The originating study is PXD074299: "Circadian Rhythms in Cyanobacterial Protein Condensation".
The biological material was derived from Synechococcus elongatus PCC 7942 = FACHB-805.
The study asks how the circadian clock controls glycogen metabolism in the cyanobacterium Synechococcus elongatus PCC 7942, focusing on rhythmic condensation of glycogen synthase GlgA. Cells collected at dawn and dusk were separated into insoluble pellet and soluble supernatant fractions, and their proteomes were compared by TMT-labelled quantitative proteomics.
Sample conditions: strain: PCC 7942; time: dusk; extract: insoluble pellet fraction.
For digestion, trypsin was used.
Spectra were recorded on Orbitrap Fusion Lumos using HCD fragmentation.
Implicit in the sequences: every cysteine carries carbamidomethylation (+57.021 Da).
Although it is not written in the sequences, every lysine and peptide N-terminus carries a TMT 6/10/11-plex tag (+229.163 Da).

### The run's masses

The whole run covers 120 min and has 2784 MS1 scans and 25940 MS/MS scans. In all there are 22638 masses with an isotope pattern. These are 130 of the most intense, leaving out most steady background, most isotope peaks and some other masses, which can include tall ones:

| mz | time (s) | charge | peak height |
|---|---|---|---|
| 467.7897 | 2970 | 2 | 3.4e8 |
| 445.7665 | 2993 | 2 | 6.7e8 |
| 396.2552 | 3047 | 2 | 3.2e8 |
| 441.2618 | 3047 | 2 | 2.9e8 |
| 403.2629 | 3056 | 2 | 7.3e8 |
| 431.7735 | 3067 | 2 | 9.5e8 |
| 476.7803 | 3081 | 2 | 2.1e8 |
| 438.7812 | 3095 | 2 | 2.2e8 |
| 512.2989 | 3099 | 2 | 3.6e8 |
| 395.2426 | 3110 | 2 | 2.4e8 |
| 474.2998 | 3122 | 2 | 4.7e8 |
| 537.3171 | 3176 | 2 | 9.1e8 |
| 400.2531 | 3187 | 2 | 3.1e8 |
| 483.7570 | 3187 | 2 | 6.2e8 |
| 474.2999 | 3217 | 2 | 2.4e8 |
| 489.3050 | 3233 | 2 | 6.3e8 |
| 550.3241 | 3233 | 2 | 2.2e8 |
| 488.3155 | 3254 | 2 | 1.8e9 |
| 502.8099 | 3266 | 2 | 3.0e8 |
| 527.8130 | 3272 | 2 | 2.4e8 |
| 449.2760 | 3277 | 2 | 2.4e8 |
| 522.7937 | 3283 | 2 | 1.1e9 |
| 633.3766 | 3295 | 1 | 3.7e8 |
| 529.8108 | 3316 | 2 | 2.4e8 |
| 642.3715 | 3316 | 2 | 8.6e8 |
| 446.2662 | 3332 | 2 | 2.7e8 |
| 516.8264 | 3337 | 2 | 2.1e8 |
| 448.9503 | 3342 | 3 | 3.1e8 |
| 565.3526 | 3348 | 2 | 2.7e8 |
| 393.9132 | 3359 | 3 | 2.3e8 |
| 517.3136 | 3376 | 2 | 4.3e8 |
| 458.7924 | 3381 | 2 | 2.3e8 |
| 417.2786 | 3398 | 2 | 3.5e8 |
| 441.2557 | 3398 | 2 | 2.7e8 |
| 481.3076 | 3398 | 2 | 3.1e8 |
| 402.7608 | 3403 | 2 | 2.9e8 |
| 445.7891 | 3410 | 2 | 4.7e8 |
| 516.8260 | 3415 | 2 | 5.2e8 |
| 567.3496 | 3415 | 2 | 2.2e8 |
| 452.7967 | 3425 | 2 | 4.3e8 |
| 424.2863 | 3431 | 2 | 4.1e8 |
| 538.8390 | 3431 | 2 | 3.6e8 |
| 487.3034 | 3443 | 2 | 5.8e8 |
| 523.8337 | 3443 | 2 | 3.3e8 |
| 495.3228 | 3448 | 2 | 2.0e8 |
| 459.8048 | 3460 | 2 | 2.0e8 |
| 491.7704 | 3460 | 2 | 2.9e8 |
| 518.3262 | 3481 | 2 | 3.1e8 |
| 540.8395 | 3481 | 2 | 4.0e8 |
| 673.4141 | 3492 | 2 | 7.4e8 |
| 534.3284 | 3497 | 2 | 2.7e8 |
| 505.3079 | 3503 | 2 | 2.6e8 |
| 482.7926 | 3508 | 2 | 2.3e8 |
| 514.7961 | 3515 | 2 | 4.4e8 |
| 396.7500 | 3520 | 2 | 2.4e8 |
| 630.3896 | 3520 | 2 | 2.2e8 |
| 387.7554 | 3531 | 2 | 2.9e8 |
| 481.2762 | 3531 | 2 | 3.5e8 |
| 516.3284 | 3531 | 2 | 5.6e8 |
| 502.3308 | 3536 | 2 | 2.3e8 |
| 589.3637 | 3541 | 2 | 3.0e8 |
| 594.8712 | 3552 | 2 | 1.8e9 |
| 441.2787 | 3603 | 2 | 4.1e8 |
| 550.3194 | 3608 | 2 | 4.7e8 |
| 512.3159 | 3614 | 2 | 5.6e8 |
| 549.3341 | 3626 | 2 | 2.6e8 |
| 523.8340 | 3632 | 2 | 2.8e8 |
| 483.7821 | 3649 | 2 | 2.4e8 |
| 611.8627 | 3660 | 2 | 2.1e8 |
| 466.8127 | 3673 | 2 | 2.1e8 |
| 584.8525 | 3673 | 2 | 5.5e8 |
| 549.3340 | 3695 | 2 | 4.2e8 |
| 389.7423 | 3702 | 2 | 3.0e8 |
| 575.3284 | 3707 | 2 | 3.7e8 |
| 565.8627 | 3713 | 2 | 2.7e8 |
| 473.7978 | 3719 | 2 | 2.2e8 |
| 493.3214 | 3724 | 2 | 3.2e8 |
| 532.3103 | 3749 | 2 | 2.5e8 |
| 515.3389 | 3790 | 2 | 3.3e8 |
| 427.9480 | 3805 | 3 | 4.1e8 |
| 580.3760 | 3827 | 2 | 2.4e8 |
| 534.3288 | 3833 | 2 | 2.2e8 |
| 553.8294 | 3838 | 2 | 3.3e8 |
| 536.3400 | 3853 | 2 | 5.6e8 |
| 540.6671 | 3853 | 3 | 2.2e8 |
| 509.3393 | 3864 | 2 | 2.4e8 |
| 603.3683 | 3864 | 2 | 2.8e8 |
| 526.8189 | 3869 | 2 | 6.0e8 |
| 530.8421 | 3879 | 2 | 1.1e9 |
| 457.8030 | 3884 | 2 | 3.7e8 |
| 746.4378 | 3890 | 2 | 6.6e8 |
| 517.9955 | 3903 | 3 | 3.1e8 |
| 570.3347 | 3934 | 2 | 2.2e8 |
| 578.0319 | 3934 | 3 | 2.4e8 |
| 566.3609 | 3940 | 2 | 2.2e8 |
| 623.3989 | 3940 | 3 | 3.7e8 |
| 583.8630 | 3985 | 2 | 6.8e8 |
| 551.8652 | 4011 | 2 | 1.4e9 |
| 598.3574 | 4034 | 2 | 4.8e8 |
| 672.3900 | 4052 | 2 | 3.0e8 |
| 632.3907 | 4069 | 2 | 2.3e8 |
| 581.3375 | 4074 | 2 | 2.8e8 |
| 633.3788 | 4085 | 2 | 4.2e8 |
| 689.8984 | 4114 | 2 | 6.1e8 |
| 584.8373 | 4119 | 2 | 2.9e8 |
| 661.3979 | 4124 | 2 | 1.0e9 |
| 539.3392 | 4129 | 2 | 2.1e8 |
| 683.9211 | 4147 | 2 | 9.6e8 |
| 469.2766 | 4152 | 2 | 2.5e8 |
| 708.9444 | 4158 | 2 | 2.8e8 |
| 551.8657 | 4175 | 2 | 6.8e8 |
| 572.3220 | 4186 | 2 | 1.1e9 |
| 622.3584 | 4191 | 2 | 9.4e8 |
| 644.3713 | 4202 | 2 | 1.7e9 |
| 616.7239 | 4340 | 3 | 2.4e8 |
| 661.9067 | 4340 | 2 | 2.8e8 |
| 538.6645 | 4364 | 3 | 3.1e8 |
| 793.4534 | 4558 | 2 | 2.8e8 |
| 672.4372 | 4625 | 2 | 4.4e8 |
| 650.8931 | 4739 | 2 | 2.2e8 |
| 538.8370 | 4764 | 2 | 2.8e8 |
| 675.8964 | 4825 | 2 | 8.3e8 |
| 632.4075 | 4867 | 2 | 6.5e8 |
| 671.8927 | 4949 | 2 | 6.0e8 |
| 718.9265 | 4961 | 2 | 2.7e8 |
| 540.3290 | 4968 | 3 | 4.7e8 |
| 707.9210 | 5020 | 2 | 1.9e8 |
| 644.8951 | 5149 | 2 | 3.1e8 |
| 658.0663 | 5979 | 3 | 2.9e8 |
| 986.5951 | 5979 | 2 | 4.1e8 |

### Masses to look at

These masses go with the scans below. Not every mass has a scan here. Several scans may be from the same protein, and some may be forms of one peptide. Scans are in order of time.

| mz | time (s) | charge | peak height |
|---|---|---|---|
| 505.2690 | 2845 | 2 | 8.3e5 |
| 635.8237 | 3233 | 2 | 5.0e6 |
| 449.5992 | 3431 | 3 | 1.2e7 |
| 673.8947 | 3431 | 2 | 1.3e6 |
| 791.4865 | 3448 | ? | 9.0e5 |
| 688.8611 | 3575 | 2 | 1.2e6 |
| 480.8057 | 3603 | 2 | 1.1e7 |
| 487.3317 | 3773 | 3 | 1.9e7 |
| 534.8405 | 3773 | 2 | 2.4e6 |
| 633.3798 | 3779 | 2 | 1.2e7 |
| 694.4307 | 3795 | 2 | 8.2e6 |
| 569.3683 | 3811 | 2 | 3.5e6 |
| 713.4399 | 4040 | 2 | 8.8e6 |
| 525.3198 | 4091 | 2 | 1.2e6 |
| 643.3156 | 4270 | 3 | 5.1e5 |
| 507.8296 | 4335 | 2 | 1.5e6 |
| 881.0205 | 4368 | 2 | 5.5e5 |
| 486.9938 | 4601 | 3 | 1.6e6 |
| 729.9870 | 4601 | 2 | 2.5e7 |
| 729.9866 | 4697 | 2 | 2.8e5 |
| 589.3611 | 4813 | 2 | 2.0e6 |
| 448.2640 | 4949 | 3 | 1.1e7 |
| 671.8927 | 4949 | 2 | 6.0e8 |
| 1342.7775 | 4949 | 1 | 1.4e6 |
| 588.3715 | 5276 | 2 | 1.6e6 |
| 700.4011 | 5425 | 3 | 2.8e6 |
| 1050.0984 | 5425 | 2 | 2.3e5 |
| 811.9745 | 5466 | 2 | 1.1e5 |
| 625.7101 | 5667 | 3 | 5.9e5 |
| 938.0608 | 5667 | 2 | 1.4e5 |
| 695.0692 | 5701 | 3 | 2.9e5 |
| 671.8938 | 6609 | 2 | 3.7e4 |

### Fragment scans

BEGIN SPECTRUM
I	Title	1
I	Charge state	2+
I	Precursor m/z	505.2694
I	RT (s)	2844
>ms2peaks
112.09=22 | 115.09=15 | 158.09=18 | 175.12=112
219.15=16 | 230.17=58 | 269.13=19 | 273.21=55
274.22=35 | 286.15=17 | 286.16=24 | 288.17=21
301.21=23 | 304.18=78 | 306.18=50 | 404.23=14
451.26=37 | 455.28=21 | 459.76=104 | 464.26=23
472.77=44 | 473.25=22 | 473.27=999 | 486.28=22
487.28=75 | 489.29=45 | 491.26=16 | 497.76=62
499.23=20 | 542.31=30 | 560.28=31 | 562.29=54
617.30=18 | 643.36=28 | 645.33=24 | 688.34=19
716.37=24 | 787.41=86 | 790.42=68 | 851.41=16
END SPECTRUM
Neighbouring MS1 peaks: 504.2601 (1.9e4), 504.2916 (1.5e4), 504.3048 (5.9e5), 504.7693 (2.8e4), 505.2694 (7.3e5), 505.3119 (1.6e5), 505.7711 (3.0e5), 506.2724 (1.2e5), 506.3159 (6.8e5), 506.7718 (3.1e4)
Peak assignments: 175.12 (y1 +R); 404.23 (y3 +TQ); 491.26 (y4 +S); 562.29 (y5 +A); 301.21 (b1 +A); 158.09 (y1-NH3); 286.15 (y2-NH3); 473.25 (y4-H2O); 645.33 (y6-CH4SO); 455.28 (b3-CH4SO); 542.31 (b4-CH4SO); 643.36 (b5-CH4SO); 273.21 (a1); 473.27 (p-CH4SO 2+); 112.09 (imm. R-NH3); 230.17 (tag ion)
Best match: AM[Oxidation]ASTQR
Probability correct: 90%
Could also be: nothing close

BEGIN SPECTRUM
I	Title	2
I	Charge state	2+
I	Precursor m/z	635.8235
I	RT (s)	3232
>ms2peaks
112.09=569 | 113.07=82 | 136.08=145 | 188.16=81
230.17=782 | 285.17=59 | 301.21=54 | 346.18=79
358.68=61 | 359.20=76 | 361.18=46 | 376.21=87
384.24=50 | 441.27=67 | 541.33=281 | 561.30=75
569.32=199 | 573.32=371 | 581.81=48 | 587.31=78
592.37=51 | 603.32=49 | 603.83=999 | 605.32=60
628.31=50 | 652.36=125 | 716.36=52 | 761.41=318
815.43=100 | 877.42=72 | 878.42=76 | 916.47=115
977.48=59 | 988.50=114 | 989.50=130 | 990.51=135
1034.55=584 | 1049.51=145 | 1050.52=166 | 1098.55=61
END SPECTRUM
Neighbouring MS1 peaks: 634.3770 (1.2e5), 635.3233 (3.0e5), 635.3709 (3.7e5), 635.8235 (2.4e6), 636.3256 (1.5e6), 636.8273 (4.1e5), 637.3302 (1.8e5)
Peak assignments: no ion series assigned
Best match: no confident match

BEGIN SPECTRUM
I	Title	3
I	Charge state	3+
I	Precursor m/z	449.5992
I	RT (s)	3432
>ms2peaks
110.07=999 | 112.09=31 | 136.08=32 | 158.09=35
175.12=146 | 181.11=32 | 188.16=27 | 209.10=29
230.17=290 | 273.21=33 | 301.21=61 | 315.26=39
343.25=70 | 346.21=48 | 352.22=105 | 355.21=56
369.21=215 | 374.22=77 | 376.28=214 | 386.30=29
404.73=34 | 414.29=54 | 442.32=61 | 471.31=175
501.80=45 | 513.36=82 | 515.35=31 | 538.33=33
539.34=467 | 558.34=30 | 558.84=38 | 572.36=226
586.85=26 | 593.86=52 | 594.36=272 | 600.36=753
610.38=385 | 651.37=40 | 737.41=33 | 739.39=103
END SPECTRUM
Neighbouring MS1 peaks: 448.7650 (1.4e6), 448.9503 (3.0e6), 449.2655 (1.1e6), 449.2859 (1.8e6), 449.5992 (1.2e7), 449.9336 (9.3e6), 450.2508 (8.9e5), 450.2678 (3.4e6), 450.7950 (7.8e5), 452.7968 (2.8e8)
Peak assignments: 376.28 (y1 +K); 539.34 (y2 +Y); 610.38 (y3 +A); 374.22 (y4 2+ +H); 301.21 (b1 +A); 414.29 (b2 +L); 471.31 (b3 +G); 600.36 (b4 +E); 737.41 (b5 +H); 369.21 (b5 2+); 404.73 (b6 2+ +A); 273.21 (a1); 386.30 (a2); 572.36 (a4); 181.11 (int HA-CO); 209.10 (int HA); 110.07 (imm. H); 136.08 (imm. Y); 230.17 (tag ion)
Best match: ALGEHAYK
Probability correct: 99%
Could also be: nothing close

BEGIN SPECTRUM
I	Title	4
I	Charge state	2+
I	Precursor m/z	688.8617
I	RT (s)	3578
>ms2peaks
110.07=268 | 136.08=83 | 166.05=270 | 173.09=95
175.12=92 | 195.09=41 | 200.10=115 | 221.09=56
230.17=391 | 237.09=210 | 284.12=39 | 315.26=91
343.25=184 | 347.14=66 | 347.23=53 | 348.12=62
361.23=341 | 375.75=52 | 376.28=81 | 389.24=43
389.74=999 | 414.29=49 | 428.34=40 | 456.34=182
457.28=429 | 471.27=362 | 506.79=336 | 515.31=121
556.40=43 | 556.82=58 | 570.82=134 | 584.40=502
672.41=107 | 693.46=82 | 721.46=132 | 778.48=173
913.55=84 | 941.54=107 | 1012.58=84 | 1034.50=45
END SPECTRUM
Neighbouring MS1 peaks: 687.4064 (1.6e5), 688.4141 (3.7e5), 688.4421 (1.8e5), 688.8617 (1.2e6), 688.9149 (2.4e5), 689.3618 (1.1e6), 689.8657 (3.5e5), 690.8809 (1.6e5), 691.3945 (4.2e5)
Peak assignments: 166.05 (y1 +M[Oxidation]); 237.09 (y2 +A); 343.25 (b1 +L); 456.34 (b2 +I); 584.40 (b3 +Q); 721.46 (b4 +H); 778.48 (b5 +G); 389.74 (b5 2+); 941.54 (b6 +Y); 471.27 (b6 2+); 1012.58 (b7 +A); 506.79 (b7 2+); 570.82 (b8 2+ +Q); 173.09 (y2-CH4SO); 347.14 (y3-H2O); 348.12 (y3-NH3); 315.26 (a1); 428.34 (a2); 556.40 (a3); 693.46 (a4); 913.55 (a6); 195.09 (int HG); 200.10 (int AQ); 221.09 (int GY); 110.07 (imm. H); 136.08 (imm. Y); 230.17 (tag ion)
Best match: LIQHGYAQAM[Oxidation]
Probability correct: 99%
Could also be: nothing close

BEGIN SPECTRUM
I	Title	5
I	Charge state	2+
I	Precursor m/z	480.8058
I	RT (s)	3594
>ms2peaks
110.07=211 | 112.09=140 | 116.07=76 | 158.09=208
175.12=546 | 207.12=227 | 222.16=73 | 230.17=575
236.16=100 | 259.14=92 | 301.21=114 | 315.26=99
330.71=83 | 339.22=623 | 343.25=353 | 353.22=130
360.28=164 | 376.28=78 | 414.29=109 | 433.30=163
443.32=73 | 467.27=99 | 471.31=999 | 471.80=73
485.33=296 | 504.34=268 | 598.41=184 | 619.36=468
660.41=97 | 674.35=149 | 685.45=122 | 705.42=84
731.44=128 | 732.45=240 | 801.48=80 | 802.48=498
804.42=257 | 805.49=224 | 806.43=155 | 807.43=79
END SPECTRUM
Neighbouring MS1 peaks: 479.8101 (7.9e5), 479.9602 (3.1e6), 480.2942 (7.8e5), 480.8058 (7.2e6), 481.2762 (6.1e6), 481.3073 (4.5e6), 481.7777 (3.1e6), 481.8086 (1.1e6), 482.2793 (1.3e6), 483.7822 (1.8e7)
Peak assignments: 175.12 (y1 +R); 660.41 (y6); 330.71 (y6 2+); 301.21 (b1 +A); 414.29 (b2 +I); 485.33 (b3 +A); 598.41 (b4 +L); 685.45 (b5 +S); 158.09 (y1-NH3); 259.14 (y2-NH3); 471.80 (p-H2O 2+); 112.09 (imm. R-NH3); 230.17 (tag ion)
Best match: AIALSTR
Probability correct: 99%
Could also be: nothing close

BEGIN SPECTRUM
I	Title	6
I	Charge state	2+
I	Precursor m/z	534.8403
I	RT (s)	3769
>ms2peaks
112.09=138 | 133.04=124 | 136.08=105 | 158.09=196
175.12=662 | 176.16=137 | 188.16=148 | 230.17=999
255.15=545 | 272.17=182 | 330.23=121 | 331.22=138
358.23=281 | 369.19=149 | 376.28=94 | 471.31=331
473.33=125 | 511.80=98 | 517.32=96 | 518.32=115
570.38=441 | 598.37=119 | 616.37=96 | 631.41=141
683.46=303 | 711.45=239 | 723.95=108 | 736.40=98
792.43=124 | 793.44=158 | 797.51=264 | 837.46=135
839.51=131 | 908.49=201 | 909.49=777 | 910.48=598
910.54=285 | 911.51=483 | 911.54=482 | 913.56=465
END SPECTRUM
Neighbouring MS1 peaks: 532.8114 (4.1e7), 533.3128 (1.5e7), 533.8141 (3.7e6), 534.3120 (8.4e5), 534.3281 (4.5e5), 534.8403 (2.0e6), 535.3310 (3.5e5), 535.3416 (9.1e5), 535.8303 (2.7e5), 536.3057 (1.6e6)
Peak assignments: 175.12 (y1 +R); 272.17 (y2 +P); 598.37 (y5 +VLN); 711.45 (y6 +L); 358.23 (b1 +Q); 471.31 (b2 +L); 570.38 (b3 +V); 683.46 (b4 +L); 797.51 (b5 +N); 158.09 (y1-NH3); 255.15 (y2-NH3); 369.19 (y3-NH3); 330.23 (a1); 112.09 (imm. R-NH3); 230.17 (tag ion)
Best match: QLVLNPR
Probability correct: 99%
Could also be: nothing close

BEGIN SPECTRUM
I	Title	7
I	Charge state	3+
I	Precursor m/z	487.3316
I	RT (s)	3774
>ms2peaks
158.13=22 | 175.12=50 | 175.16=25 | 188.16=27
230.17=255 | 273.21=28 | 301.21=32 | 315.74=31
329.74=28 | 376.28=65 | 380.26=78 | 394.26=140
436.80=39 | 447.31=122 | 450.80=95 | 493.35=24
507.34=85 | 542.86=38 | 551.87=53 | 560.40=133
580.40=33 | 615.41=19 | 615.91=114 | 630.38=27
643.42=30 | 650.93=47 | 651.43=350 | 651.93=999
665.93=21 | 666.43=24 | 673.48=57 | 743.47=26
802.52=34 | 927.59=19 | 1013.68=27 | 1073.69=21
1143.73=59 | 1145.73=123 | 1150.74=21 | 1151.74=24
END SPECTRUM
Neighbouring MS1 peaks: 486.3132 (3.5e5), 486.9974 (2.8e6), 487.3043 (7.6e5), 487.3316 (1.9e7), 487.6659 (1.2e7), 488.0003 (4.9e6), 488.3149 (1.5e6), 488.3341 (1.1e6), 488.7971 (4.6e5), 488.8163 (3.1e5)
Peak assignments: 376.28 (y1 +K); 447.31 (y2 +A); 560.40 (y3 +L); 673.48 (y4 +I); 802.52 (y5 +E); 580.40 (y6 2+ +K); 301.21 (b1 +A); 329.74 (b2 2+ +K); 394.26 (b3 2+ +E); 450.80 (b4 2+ +I); 1013.68 (b5 +L); 507.34 (b5 2+); 542.86 (b6 2+ +A); 273.21 (a1); 230.17 (tag ion)
Best match: AKEILAK
Probability correct: 99%
Could also be: nothing close

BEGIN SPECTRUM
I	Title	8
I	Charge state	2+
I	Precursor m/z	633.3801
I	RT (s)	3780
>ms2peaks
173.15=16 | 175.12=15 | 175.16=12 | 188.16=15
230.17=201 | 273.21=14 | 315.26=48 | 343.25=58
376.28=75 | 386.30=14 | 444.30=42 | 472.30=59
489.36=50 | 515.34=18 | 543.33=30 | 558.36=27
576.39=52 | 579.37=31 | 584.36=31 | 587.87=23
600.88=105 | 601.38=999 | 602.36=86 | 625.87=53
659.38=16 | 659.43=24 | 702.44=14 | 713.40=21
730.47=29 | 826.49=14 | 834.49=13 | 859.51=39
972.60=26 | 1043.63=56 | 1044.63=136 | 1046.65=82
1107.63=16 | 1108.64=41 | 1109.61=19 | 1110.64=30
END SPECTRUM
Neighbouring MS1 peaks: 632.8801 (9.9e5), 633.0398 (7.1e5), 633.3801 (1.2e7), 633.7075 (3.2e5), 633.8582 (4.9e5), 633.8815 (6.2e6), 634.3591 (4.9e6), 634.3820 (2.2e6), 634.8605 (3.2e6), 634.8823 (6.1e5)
Peak assignments: 376.28 (y1 +K); 489.36 (y2 +I); 576.39 (y3 +S); 343.25 (b1 +L); 472.30 (b2 +E); 543.33 (b3 +A); 659.43 (y4-CH4SO); 730.47 (y5-CH4SO); 859.51 (y6-CH4SO); 713.40 (b5-CH4SO); 826.49 (b6-CH4SO); 315.26 (a1); 444.30 (a2); 515.34 (a3); 601.38 (p-CH4SO 2+); 230.17 (tag ion)
Best match: LEAM[Oxidation]SIK
Probability correct: 99%
Could also be: nothing close

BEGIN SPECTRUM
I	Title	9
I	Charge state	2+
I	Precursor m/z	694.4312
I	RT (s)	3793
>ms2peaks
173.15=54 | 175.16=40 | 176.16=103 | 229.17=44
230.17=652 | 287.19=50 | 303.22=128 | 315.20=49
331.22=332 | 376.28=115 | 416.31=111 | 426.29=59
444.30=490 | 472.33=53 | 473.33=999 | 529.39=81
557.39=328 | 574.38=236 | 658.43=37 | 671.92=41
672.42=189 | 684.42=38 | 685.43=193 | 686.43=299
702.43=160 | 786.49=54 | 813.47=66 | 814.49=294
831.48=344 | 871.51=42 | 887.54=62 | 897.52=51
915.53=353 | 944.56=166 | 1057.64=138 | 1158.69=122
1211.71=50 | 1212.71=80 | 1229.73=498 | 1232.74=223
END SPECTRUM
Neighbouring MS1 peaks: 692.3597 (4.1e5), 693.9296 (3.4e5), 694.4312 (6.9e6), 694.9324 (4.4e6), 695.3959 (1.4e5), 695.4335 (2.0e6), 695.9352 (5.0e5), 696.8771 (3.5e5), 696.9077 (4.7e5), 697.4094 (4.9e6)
Peak assignments: 376.28 (y1 +K); 473.33 (y2 +P); 574.38 (y3 +T); 702.43 (y4 +Q); 831.48 (y5 +E); 944.56 (y6 +I); 1057.64 (y7 +L); 331.22 (b1 +T); 444.30 (b2 +L); 557.39 (b3 +I); 686.43 (b4 +E); 814.49 (b5 +Q); 915.53 (b6 +T); 684.42 (y4-H2O); 813.47 (y5-H2O); 426.29 (b2-H2O); 897.52 (b6-H2O); 303.22 (a1); 416.31 (a2); 529.39 (a3); 658.43 (a4); 786.49 (a5); 887.54 (a6); 685.43 (p-H2O 2+); 230.17 (tag ion)
Best match: TLIEQTPK
Probability correct: 99%
Could also be: nothing close

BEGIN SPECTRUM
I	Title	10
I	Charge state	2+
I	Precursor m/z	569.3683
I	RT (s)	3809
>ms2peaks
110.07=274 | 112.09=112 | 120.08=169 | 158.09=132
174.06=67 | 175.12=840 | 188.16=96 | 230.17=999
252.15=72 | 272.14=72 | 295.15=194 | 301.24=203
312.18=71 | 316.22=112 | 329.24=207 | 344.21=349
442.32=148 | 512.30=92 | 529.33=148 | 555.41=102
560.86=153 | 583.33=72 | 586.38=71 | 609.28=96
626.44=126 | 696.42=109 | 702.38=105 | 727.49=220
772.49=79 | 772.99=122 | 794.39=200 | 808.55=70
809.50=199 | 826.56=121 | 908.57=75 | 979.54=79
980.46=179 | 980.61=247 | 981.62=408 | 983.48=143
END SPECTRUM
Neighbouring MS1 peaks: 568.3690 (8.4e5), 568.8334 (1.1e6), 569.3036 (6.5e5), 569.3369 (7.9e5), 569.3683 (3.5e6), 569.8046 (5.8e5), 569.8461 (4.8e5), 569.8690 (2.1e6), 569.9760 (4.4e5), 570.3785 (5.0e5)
Peak assignments: 175.12 (y1 +R); 312.18 (y2 +H); 583.33 (y5 +ATV); 696.42 (y6 +L); 809.50 (y7 +L); 329.24 (b1 +V); 442.32 (b2 +L); 555.41 (b3 +L); 626.44 (b4 +A); 727.49 (b5 +T); 826.56 (b6 +V); 158.09 (y1-NH3); 295.15 (y2-NH3); 808.55 (b6-H2O); 301.24 (a1); 560.86 (p-NH3 2+); 110.07 (imm. H); 112.09 (imm. R-NH3); 230.17 (tag ion)
Best match: VLLATVHR
Probability correct: 99%
Could also be: nothing close

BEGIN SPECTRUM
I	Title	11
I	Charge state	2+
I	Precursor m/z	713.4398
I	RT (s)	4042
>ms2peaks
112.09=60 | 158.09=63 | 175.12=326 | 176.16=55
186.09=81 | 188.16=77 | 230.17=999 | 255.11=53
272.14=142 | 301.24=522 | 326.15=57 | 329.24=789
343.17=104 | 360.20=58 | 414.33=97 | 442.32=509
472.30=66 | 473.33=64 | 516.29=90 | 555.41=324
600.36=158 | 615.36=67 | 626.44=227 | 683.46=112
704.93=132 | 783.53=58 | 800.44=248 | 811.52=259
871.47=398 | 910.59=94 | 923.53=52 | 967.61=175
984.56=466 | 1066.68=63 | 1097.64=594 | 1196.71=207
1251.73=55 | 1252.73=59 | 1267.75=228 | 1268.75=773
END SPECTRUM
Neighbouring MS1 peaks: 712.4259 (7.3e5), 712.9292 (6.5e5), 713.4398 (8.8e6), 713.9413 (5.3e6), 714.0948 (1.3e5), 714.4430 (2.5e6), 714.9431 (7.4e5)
Peak assignments: 175.12 (y1 +R); 360.20 (y3 +AN); 516.29 (y5 +GV); 615.36 (y6 +V); 800.44 (y8 +GQ); 871.47 (y9 +A); 984.56 (y10 +L); 1097.64 (y11 +I); 329.24 (b1 +V); 442.32 (b2 +I); 555.41 (b3 +L); 626.44 (b4 +A); 683.46 (b5 +G); 811.52 (b6 +Q); 910.59 (b7 +V); 967.61 (b8 +G); 1066.68 (b9 +V); 158.09 (y1-NH3); 272.14 (y2-NH3); 343.17 (y3-NH3); 301.24 (a1); 414.33 (a2); 783.53 (a6); 704.93 (p-NH3 2+); 186.09 (int GQ); 112.09 (imm. R-NH3); 230.17 (tag ion)
Best match: VILAGQVGVANR
Probability correct: 99%
Could also be: nothing close

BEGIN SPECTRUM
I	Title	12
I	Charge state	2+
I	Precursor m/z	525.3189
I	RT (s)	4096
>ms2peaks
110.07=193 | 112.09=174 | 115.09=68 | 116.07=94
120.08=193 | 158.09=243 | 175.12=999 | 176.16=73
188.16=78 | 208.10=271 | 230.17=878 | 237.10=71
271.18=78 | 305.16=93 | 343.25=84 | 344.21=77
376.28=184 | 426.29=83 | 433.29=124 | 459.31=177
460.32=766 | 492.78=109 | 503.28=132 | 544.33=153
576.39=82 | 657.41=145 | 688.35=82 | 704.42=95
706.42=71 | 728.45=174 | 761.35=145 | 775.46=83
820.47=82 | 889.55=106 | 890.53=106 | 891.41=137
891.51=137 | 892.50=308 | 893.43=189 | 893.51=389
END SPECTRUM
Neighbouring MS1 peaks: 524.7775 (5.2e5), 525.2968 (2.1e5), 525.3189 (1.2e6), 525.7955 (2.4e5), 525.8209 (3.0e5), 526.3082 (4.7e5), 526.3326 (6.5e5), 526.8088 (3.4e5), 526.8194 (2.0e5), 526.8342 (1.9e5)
Peak assignments: 175.12 (y1 +R); 706.42 (y6); 344.21 (b1 +N); 544.33 (b3 +VT); 657.41 (b4 +L); 728.45 (b5 +A); 158.09 (y1-NH3); 305.16 (y2-NH3); 112.09 (imm. R-NH3); 120.08 (imm. F); 230.17 (tag ion)
Best match: NVTLAFR
Probability correct: 99%
Could also be: nothing close

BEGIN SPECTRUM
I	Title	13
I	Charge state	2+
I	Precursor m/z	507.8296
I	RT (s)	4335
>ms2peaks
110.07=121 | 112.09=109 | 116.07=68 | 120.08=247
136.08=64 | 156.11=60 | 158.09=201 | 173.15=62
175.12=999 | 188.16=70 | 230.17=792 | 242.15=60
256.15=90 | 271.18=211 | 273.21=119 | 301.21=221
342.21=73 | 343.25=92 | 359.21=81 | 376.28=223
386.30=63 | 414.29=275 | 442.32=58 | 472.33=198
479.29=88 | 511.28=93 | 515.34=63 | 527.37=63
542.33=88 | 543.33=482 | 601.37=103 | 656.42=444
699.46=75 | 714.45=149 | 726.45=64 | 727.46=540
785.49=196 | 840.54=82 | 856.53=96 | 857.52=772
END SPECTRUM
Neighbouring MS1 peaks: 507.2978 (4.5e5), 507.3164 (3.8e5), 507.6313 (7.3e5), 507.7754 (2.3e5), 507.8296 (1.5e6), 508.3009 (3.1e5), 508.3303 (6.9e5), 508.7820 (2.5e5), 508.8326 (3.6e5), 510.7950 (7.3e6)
Peak assignments: 175.12 (y1 +R); 472.33 (y4 +LAL); 601.37 (y5 +E); 714.45 (y6 +I); 301.21 (b1 +A); 414.29 (b2 +I); 543.33 (b3 +E); 656.42 (b4 +L); 727.46 (b5 +A); 840.54 (b6 +L); 158.09 (y1-NH3); 271.18 (y2-NH3); 342.21 (y3-NH3); 273.21 (a1); 386.30 (a2); 515.34 (a3); 699.46 (a5); 112.09 (imm. R-NH3); 230.17 (tag ion)
Best match: AIELALR
Probability correct: 99%
Could also be: nothing close

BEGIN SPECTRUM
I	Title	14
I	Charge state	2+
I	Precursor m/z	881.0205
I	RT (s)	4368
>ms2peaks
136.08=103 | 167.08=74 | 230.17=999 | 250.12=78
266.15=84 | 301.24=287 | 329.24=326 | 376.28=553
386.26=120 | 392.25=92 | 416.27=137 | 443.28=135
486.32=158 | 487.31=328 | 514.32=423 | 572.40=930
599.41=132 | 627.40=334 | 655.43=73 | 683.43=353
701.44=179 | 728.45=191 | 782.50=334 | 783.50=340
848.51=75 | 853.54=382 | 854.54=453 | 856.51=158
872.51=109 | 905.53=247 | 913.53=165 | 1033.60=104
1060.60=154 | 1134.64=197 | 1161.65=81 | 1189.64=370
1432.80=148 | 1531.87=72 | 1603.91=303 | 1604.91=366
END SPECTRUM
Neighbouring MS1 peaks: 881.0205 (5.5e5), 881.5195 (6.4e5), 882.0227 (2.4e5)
Peak assignments: 376.28 (y1 +K); 572.40 (y3 +PV); 701.44 (y4 +E); 848.51 (y5 +F); 905.53 (y6 +G); 1033.60 (y7 +Q); 1134.64 (y8 +T); 1432.80 (y12); 329.24 (b1 +V); 386.26 (b2 +G); 443.28 (b3 +G); 514.32 (b4 +A); 627.40 (b5 +I); 728.45 (b6 +T); 856.51 (b7 +Q); 913.53 (b8 +G); 1060.60 (b9 +F); 1189.64 (b10 +E); 683.43 (y4-H2O); 301.24 (a1); 486.32 (a4); 599.41 (a5); 1161.65 (a10); 872.51 (p-NH3 2+); 230.17 (tag ion)
Best match: VGGAITQGFEPVK
Probability correct: 99%
Could also be: nothing close

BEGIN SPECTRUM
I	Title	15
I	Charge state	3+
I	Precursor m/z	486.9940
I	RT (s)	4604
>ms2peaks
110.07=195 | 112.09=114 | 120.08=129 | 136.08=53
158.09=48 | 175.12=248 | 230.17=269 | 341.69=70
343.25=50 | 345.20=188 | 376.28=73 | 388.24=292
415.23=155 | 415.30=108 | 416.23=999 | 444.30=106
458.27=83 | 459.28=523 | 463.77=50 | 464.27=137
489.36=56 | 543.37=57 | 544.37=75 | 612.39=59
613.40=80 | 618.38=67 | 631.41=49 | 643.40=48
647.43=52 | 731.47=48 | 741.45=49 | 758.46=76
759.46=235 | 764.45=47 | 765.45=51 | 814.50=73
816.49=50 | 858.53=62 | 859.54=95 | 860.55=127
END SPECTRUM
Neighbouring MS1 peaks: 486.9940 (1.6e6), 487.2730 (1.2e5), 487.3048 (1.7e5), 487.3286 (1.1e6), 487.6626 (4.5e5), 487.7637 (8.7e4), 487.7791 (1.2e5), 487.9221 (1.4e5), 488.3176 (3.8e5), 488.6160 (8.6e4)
Peak assignments: 376.28 (y1 +K); 489.36 (y2 +L); 444.30 (b2 +TI); 543.37 (b3 +V); 758.46 (b5 +SQ); 612.39 (b4-H2O); 230.17 (tag ion)
Best match: TIVSQVILK
Probability correct: 90%
Could also be: nothing close

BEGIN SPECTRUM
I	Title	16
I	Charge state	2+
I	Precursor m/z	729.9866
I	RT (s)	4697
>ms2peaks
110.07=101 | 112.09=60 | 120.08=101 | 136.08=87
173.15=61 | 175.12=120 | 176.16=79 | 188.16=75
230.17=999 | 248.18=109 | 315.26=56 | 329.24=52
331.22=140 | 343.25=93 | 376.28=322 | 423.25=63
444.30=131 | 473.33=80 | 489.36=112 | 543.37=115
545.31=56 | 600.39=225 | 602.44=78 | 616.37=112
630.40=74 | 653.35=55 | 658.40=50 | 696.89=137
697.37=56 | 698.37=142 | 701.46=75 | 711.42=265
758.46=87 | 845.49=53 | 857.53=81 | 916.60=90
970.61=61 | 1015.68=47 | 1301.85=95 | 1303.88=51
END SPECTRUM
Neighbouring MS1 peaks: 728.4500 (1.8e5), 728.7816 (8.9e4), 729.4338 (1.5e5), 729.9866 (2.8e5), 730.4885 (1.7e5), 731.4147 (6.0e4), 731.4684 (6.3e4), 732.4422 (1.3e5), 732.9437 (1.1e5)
The same neutral mass as scan 15, at another charge, but 2 min later. The peaks in common include that scan's b2, b3, b5, y1 and y2.
Peak assignments: 376.28 (y1 +K); 489.36 (y2 +L); 602.44 (y3 +I); 916.60 (y6 +SQV); 1015.68 (y7 +V); 331.22 (b1 +T); 444.30 (b2 +I); 543.37 (b3 +V); 630.40 (b4 +S); 758.46 (b5 +Q); 857.53 (b6 +V); 970.61 (b7 +I); 230.17 (tag ion)
Best match: TIVSQVILK
Probability correct: 99%
Could also be: nothing close

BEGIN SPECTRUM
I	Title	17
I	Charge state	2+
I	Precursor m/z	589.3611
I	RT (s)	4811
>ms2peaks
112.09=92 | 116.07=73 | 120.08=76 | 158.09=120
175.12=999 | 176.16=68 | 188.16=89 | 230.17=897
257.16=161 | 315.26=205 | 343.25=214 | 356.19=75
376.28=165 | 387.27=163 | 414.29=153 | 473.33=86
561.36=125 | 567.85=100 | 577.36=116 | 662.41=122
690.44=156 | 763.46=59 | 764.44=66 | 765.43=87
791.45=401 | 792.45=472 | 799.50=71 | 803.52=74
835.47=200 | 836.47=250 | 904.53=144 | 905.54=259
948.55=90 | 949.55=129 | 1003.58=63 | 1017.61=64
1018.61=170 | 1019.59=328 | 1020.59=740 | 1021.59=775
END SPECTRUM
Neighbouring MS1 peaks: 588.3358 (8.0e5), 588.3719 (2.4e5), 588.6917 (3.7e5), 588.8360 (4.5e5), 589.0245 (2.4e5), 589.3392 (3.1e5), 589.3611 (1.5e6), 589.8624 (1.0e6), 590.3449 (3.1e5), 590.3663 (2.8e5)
Peak assignments: 175.12 (y1 +R); 387.27 (y3 +LV); 835.47 (y7); 343.25 (b1 +L); 414.29 (b2 +A); 561.36 (b3 +F); 662.41 (b4 +T); 791.45 (b5 +E); 904.53 (b6 +L); 158.09 (y1-NH3); 257.16 (y2-NH3); 315.26 (a1); 763.46 (a5); 112.09 (imm. R-NH3); 120.08 (imm. F); 230.17 (tag ion)
Best match: LAFTELVR
Probability correct: 99%
Could also be: nothing close
Probably co-isolated: FSIIIPTR, 2+, precursor 588.37. Ions: 577.36 (b3); 690.44 (b4); 799.50 (y7); 803.52 (b5)

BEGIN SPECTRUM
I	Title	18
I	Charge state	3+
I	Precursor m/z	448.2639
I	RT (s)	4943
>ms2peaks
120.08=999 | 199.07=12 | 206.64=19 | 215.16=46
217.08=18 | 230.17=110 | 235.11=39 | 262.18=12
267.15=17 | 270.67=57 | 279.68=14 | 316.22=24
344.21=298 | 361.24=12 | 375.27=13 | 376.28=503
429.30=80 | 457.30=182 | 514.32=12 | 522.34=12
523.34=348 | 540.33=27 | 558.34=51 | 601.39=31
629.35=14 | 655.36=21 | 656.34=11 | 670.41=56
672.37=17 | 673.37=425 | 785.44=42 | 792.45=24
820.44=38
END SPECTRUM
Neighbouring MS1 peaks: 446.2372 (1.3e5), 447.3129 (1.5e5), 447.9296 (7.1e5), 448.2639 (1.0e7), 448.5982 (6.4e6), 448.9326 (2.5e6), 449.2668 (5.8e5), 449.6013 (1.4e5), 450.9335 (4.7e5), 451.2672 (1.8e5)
Peak assignments: 376.28 (y1 +K); 523.34 (y2 +F); 262.18 (y2 2+); 670.41 (y3 +F); 785.44 (y4 +D); 344.21 (b1 +N); 457.30 (b2 +I); 558.34 (b3 +T); 673.37 (b4 +D); 820.44 (b5 +F); 540.33 (b3-H2O); 655.36 (b4-H2O); 656.34 (b4-NH3); 316.22 (a1); 429.30 (a2); 792.45 (a5); 199.07 (int TD-H2O); 217.08 (int TD); 120.08 (imm. F); 230.17 (tag ion)
Best match: NITDFFK
Probability correct: 99%
Could also be: nothing close

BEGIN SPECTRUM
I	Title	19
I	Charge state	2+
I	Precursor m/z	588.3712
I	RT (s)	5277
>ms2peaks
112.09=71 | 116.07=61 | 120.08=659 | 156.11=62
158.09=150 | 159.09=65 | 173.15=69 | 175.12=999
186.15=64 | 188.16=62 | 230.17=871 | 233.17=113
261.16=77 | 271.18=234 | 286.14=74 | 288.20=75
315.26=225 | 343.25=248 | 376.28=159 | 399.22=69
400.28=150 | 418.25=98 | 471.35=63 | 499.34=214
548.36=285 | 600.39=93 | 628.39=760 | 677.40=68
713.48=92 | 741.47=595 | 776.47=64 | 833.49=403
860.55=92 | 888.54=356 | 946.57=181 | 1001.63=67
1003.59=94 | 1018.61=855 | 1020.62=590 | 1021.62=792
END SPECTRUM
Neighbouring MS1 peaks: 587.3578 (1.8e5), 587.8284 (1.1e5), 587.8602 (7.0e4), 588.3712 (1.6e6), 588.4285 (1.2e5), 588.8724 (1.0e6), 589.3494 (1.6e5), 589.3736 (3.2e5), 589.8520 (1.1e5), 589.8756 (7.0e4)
Peak assignments: 175.12 (y1 +R); 288.20 (y2 +L); 548.36 (y4 +LF); 677.40 (y5 +E); 776.47 (y6 +V); 833.49 (y7 +G); 343.25 (b1 +L); 400.28 (b2 +G); 499.34 (b3 +V); 628.39 (b4 +E); 741.47 (b5 +L); 888.54 (b6 +F); 1001.63 (b7 +L); 158.09 (y1-NH3); 271.18 (y2-NH3); 418.25 (y3-NH3); 315.26 (a1); 471.35 (a3); 600.39 (a4); 713.48 (a5); 860.55 (a6); 233.17 (int LF-CO); 261.16 (int LF); 286.14 (int GVE); 399.22 (int GVEL); 112.09 (imm. R-NH3); 120.08 (imm. F); 230.17 (tag ion)
Best match: LGVELFLR
Probability correct: 99%
Could also be: nothing close

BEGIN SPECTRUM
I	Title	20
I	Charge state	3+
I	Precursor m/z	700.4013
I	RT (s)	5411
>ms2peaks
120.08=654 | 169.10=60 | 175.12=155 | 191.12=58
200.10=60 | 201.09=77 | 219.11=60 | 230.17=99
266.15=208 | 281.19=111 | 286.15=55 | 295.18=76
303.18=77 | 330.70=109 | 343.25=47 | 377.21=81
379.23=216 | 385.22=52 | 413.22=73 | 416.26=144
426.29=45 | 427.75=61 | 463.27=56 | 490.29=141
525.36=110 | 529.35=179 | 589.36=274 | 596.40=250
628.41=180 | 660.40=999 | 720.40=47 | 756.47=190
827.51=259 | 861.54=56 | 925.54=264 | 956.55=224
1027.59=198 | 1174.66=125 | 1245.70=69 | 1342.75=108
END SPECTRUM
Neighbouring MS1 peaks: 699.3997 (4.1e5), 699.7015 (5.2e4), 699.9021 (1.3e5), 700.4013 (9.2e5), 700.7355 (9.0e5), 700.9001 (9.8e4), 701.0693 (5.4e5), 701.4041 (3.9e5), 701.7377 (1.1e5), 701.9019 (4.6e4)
Peak assignments: 175.12 (y1 +R); 303.18 (y2 +Q); 416.26 (y3 +L); 529.35 (y4 +L); 628.41 (y5 +V); 756.47 (y6 +Q); 827.51 (y7 +A); 956.55 (y8 +E); 1027.59 (y9 +A); 1174.66 (y10 +F); 1245.70 (y11 +A); 1342.75 (y12 +P); 720.40 (y13 2+ +P); 377.21 (b1 +M[Oxidation]); 490.29 (b2 +L); 589.36 (b3 +V); 660.40 (b4 +A); 925.54 (b7 +PPA); 286.15 (y2-NH3); 426.29 (b2-CH4SO); 525.36 (b3-CH4SO); 596.40 (b4-CH4SO); 861.54 (b7-CH4SO); 169.10 (int AP); 191.12 (int AF-CO); 200.10 (int AQ); 201.09 (int AE); 219.11 (int AF); 266.15 (int APP); 413.22 (int PPAF); 120.08 (imm. F); 230.17 (tag ion)
Best match: M[Oxidation]LVAPPAFAEAQVLLQR
Probability correct: 99%
Could also be: nothing close

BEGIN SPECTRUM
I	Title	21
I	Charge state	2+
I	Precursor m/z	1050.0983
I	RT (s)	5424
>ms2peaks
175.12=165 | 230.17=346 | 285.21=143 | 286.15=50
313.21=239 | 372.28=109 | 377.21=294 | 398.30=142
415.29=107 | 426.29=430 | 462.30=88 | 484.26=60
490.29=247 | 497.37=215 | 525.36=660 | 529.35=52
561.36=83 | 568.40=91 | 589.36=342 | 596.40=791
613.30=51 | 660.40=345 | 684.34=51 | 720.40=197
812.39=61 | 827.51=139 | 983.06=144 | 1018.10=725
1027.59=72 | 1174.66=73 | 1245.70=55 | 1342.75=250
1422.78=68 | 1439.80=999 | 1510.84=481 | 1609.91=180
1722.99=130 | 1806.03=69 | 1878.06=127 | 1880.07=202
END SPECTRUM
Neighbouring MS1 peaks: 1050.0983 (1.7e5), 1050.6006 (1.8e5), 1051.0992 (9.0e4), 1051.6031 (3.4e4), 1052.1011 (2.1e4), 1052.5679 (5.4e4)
Same neutral mass as scan 20, at another charge and at about the same time. The peaks in common include that scan's y1, y4, y7, y9, y10, y11, y12 and y13 2+.
Peak assignments: 175.12 (y1 +R); 529.35 (y4 +LLQ); 827.51 (y7 +AQV); 1027.59 (y9 +AE); 1174.66 (y10 +F); 1245.70 (y11 +A); 1342.75 (y12 +P); 1439.80 (y13 +P); 720.40 (y13 2+); 1510.84 (y14 +A); 1609.91 (y15 +V); 1722.99 (y16 +L); 377.21 (b1 +M[Oxidation]); 490.29 (b2 +L); 589.36 (b3 +V); 660.40 (b4 +A); 286.15 (y2-NH3); 1422.78 (y13-NH3); 426.29 (b2-CH4SO); 525.36 (b3-CH4SO); 596.40 (b4-CH4SO); 462.30 (a2); 561.36 (a3); 1018.10 (p-CH4SO 2+); 484.26 (int PPAFA); 613.30 (int PPAFAE); 230.17 (tag ion)
Best match: M[Oxidation]LVAPPAFAEAQVLLQR
Probability correct: 99%
Could also be: nothing close

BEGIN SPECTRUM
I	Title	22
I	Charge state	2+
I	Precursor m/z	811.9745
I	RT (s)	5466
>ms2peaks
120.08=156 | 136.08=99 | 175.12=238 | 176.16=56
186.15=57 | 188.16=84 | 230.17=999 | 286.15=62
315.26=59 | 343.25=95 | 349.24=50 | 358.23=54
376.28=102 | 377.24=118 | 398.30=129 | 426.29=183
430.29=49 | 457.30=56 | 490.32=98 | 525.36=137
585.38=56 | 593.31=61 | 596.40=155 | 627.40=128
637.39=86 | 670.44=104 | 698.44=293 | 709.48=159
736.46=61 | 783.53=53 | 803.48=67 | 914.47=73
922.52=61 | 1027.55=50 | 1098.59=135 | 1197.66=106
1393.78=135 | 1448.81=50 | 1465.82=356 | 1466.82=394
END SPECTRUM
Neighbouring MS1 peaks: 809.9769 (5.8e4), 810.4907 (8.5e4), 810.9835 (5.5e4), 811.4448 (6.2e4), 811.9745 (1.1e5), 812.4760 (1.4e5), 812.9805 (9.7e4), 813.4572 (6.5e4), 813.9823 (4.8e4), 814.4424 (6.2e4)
Peak assignments: 175.12 (y1 +R); 914.47 (y7); 1027.55 (y8 +I); 1098.59 (y9 +A); 1197.66 (y10 +V); 426.29 (b2 +PV); 525.36 (b3 +V); 596.40 (b4 +A); 709.48 (b5 +I); 286.15 (y2-NH3); 398.30 (a2); 120.08 (imm. F); 136.08 (imm. Y); 230.17 (tag ion)
Best match: PVVAIYSTFLQR
Probability correct: 90%
Could also be: nothing close

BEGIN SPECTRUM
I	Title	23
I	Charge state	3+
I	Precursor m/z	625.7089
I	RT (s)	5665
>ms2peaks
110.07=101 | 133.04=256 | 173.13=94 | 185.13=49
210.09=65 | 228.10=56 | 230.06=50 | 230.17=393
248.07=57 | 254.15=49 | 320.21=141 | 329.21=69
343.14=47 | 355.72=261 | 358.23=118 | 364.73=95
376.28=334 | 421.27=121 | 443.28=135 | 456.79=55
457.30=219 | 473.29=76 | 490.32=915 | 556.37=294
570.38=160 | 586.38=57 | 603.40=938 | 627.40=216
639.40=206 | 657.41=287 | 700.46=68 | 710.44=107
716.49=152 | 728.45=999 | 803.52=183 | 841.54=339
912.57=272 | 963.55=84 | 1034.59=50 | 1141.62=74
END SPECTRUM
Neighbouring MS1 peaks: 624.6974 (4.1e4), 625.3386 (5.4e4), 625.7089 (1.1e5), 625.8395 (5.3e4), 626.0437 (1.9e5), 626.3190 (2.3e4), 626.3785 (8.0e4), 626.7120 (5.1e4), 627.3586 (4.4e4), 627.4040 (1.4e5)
Peak assignments: 376.28 (y1 +K); 490.32 (y2 +N); 603.40 (y3 +L); 716.49 (y4 +I); 803.52 (y5 +S); 963.55 (y6 +C); 1034.59 (y7 +A); 358.23 (b1 +Q); 457.30 (b2 +V); 570.38 (b3 +L); 657.41 (b4 +S); 728.45 (b5 +A); 841.54 (b6 +I); 912.57 (b7 +A); 473.29 (y2-NH3); 586.38 (y3-NH3); 639.40 (b4-H2O); 710.44 (b5-H2O); 1141.62 (b9-H2O); 700.46 (a5); 185.13 (int AI); 230.06 (int CS-H2O); 248.07 (int CS); 133.04 (imm. C(cam)); 230.17 (tag ion)
Best match: QVLSAIACSILNK
Probability correct: 99%
Could also be: nothing close

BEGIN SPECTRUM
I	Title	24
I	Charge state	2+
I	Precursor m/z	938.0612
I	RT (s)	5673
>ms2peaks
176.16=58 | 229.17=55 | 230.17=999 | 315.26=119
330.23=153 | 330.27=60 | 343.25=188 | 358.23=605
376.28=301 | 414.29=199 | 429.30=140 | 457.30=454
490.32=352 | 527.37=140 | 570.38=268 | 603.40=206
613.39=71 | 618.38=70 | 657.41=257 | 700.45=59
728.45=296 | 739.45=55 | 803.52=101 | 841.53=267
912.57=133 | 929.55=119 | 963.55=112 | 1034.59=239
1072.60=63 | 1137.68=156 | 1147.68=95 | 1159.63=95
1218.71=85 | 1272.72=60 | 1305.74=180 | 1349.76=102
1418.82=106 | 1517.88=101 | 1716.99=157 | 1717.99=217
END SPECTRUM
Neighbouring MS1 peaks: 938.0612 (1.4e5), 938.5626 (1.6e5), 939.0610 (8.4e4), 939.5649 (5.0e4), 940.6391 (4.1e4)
Same neutral mass as scan 23, in a different charge state and at about the same time. Shared peaks include that scan's b6, b7, y1, y2, y3, y5, y6 and y7.
Peak assignments: 376.28 (y1 +K); 490.32 (y2 +N); 603.40 (y3 +L); 803.52 (y5 +SI); 963.55 (y6 +C); 1034.59 (y7 +A); 1147.68 (y8 +I); 1218.71 (y9 +A); 1305.74 (y10 +S); 1418.82 (y11 +L); 1517.88 (y12 +V); 358.23 (b1 +Q); 457.30 (b2 +V); 570.38 (b3 +L); 657.41 (b4 +S); 728.45 (b5 +A); 841.53 (b6 +I); 912.57 (b7 +A); 1072.60 (b8 +C); 1159.63 (b9 +S); 1272.72 (b10 +I); 330.23 (a1); 429.30 (a2); 700.45 (a5); 929.55 (p-NH3 2+); 230.17 (tag ion)
Best match: QVLSAIACSILNK
Probability correct: 99%
Could also be: nothing close

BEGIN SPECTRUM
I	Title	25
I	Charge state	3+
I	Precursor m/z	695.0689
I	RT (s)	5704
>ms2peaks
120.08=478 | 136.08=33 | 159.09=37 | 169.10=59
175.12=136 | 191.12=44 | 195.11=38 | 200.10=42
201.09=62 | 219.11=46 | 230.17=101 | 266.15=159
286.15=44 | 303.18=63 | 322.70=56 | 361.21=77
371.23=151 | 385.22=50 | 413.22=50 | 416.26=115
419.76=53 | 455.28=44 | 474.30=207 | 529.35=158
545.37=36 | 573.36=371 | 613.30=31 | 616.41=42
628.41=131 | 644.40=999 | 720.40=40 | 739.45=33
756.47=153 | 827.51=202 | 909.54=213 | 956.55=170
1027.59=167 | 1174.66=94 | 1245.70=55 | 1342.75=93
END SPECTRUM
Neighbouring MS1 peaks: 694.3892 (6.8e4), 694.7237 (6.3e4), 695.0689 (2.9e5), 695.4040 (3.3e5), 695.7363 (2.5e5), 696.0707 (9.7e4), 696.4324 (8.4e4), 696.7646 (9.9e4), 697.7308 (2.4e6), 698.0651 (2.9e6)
Compared with scan 21, this peptide measures about 16.00 Da lighter. Recurring here: that scan's y1, y4, y7, y9, y10, y11, y12 and y13 2+. Moved by the same mass: that scan's b1 to 361.21, b2 to 474.30, b3 to 573.36, b4 to 644.40.
Peak assignments: 175.12 (y1 +R); 303.18 (y2 +Q); 416.26 (y3 +L); 529.35 (y4 +L); 628.41 (y5 +V); 756.47 (y6 +Q); 827.51 (y7 +A); 956.55 (y8 +E); 1027.59 (y9 +A); 1174.66 (y10 +F); 1245.70 (y11 +A); 1342.75 (y12 +P); 720.40 (y13 2+ +P); 361.21 (b1 +M); 474.30 (b2 +L); 573.36 (b3 +V); 644.40 (b4 +A); 909.54 (b7 +PPA); 286.15 (y2-NH3); 739.45 (y6-NH3); 545.37 (a3); 616.41 (a4); 169.10 (int AP); 191.12 (int AF-CO); 195.11 (int PP); 200.10 (int AQ); 201.09 (int AE); 219.11 (int AF); 266.15 (int APP); 413.22 (int PPAF); 613.30 (int PPAFAE); 120.08 (imm. F); 230.17 (tag ion)
Best match: MLVAPPAFAEAQVLLQR
Probability correct: 99%
Could also be: nothing close

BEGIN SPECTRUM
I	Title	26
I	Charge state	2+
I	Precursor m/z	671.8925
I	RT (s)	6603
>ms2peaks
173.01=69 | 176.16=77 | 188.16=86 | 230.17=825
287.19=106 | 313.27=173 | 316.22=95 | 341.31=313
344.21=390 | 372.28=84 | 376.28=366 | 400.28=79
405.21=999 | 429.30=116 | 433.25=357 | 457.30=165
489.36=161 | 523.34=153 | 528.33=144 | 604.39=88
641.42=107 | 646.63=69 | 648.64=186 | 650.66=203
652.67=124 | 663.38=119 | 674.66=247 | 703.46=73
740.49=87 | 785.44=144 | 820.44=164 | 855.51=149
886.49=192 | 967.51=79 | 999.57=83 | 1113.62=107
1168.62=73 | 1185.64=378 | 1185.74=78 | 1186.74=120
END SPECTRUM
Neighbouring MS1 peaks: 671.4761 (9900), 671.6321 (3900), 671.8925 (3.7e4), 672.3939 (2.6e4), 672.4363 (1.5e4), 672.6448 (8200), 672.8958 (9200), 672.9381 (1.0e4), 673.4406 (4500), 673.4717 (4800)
The same neutral mass as scan 18, at another charge, but 28 min later. The peaks in common include that scan's b1, b2, b5, y1, y2 and y4.
Peak assignments: 376.28 (y1 +K); 523.34 (y2 +F); 785.44 (y4 +DF); 886.49 (y5 +T); 999.57 (y6 +I); 344.21 (b1 +N); 457.30 (b2 +I); 820.44 (b5 +TDF); 967.51 (b6 +F); 316.22 (a1); 429.30 (a2); 663.38 (p-NH3 2+); 230.17 (tag ion)
Best match: NITDFFK
Probability correct: 99%
Could also be: nothing close

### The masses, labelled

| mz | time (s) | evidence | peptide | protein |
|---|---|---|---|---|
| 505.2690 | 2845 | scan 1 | AM[Oxidation]ASTQR | ATPase (Q31LD0) |
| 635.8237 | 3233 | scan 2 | unassigned | - |
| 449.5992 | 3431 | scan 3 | ALGEHAYK | 3-oxoacyl-[acyl-carrier-protein] synthase 2 (Q31QV0) |
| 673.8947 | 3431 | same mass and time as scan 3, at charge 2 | ALGEHAYK | 3-oxoacyl-[acyl-carrier-protein] synthase 2 (Q31QV0) |
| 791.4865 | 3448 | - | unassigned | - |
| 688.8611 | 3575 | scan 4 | LIQHGYAQAM[Oxidation] | 3-oxoacyl-[acyl-carrier-protein] synthase 2 (Q31QV0) |
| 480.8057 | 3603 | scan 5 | AIALSTR | DUF3318 domain-containing protein (Q31QC7) |
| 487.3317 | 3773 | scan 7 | AKEILAK | rpsM |
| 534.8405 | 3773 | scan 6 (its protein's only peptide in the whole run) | QLVLNPR | dnaK3 (or a close relative) (rests on one peptide) |
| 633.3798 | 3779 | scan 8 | LEAM[Oxidation]SIK | rpsM |
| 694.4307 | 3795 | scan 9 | TLIEQTPK | DUF3318 domain-containing protein (Q31QC7) |
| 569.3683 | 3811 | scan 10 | VLLATVHR | UDP-N-acetylglucosamine 2-epimerase (non-hydrolyzing) (Q31QT5) |
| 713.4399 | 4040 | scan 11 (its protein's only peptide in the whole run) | VILAGQVGVANR | lpxD (rests on one peptide) |
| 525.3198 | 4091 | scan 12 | NVTLAFR | 3-oxoacyl-[acyl-carrier-protein] synthase 2 (Q31QV0) |
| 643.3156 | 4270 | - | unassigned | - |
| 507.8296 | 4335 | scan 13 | AIELALR | 3-oxoacyl-[acyl-carrier-protein] synthase 2 (Q31QV0) |
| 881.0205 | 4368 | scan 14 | VGGAITQGFEPVK | dxs |
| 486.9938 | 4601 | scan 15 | TIVSQVILK | syc1273_d |
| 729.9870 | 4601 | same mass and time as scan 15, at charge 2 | TIVSQVILK | syc1273_d |
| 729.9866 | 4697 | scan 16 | TIVSQVILK | syc1273_d |
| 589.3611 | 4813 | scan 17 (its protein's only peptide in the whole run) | LAFTELVR | Sigma-24 (FecI-like) (Q31LW6) (rests on one peptide) |
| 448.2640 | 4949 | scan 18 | NITDFFK | syc1273_d |
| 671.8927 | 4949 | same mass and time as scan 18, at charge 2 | NITDFFK | syc1273_d |
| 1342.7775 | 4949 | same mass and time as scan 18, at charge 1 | NITDFFK | syc1273_d |
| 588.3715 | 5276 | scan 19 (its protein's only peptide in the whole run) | LGVELFLR | Peptidase M20D, amidohydrolase (Q31RN1) (rests on one peptide) |
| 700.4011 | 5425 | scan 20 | M[Oxidation]LVAPPAFAEAQVLLQR | trpD |
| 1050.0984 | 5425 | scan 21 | M[Oxidation]LVAPPAFAEAQVLLQR | trpD |
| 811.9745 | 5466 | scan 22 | PVVAIYSTFLQR | dxs |
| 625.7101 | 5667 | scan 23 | QVLSAIACSILNK | ATPase (Q31LD0) |
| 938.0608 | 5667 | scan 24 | QVLSAIACSILNK | ATPase (Q31LD0) |
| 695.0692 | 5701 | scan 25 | MLVAPPAFAEAQVLLQR | trpD |
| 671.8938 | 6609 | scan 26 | NITDFFK | syc1273_d |

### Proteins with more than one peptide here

- Scans 1, 23 and 24: 2 peptides of ATPase (Synpcc7942_2109, Q31LD0). These scans cover residues 18-30 and 314-320 of its 591 residues.
- Scans 3, 4, 12 and 13: 4 peptides of 3-oxoacyl-[acyl-carrier-protein] synthase 2 (Synpcc7942_0537, Q31QV0). These scans cover residues 180-189, 286-292, 325-332 and 407-413 of its 417 residues.
- Scans 5 and 9: 2 peptides of DUF3318 domain-containing protein (Synpcc7942_0710, Q31QC7). These scans cover residues 157-163 and 181-188 of its 231 residues.
- Scans 7 and 8: 2 peptides of Small ribosomal subunit protein uS13 (rpsM, Q31L28). These scans cover residues 30-36 and 73-79 of its 125 residues.
- Scans 14 and 22: 2 peptides of 1-deoxy-D-xylulose-5-phosphate synthase (dxs, Q8GAA0). These scans cover residues 215-227 and 387-398 of its 636 residues.
- Scans 15, 16, 18 and 26: 2 peptides of Allophycocyanin alpha-B chain (syc1273_d, P11390). These scans cover residues 2-10 and 25-31 of its 163 residues.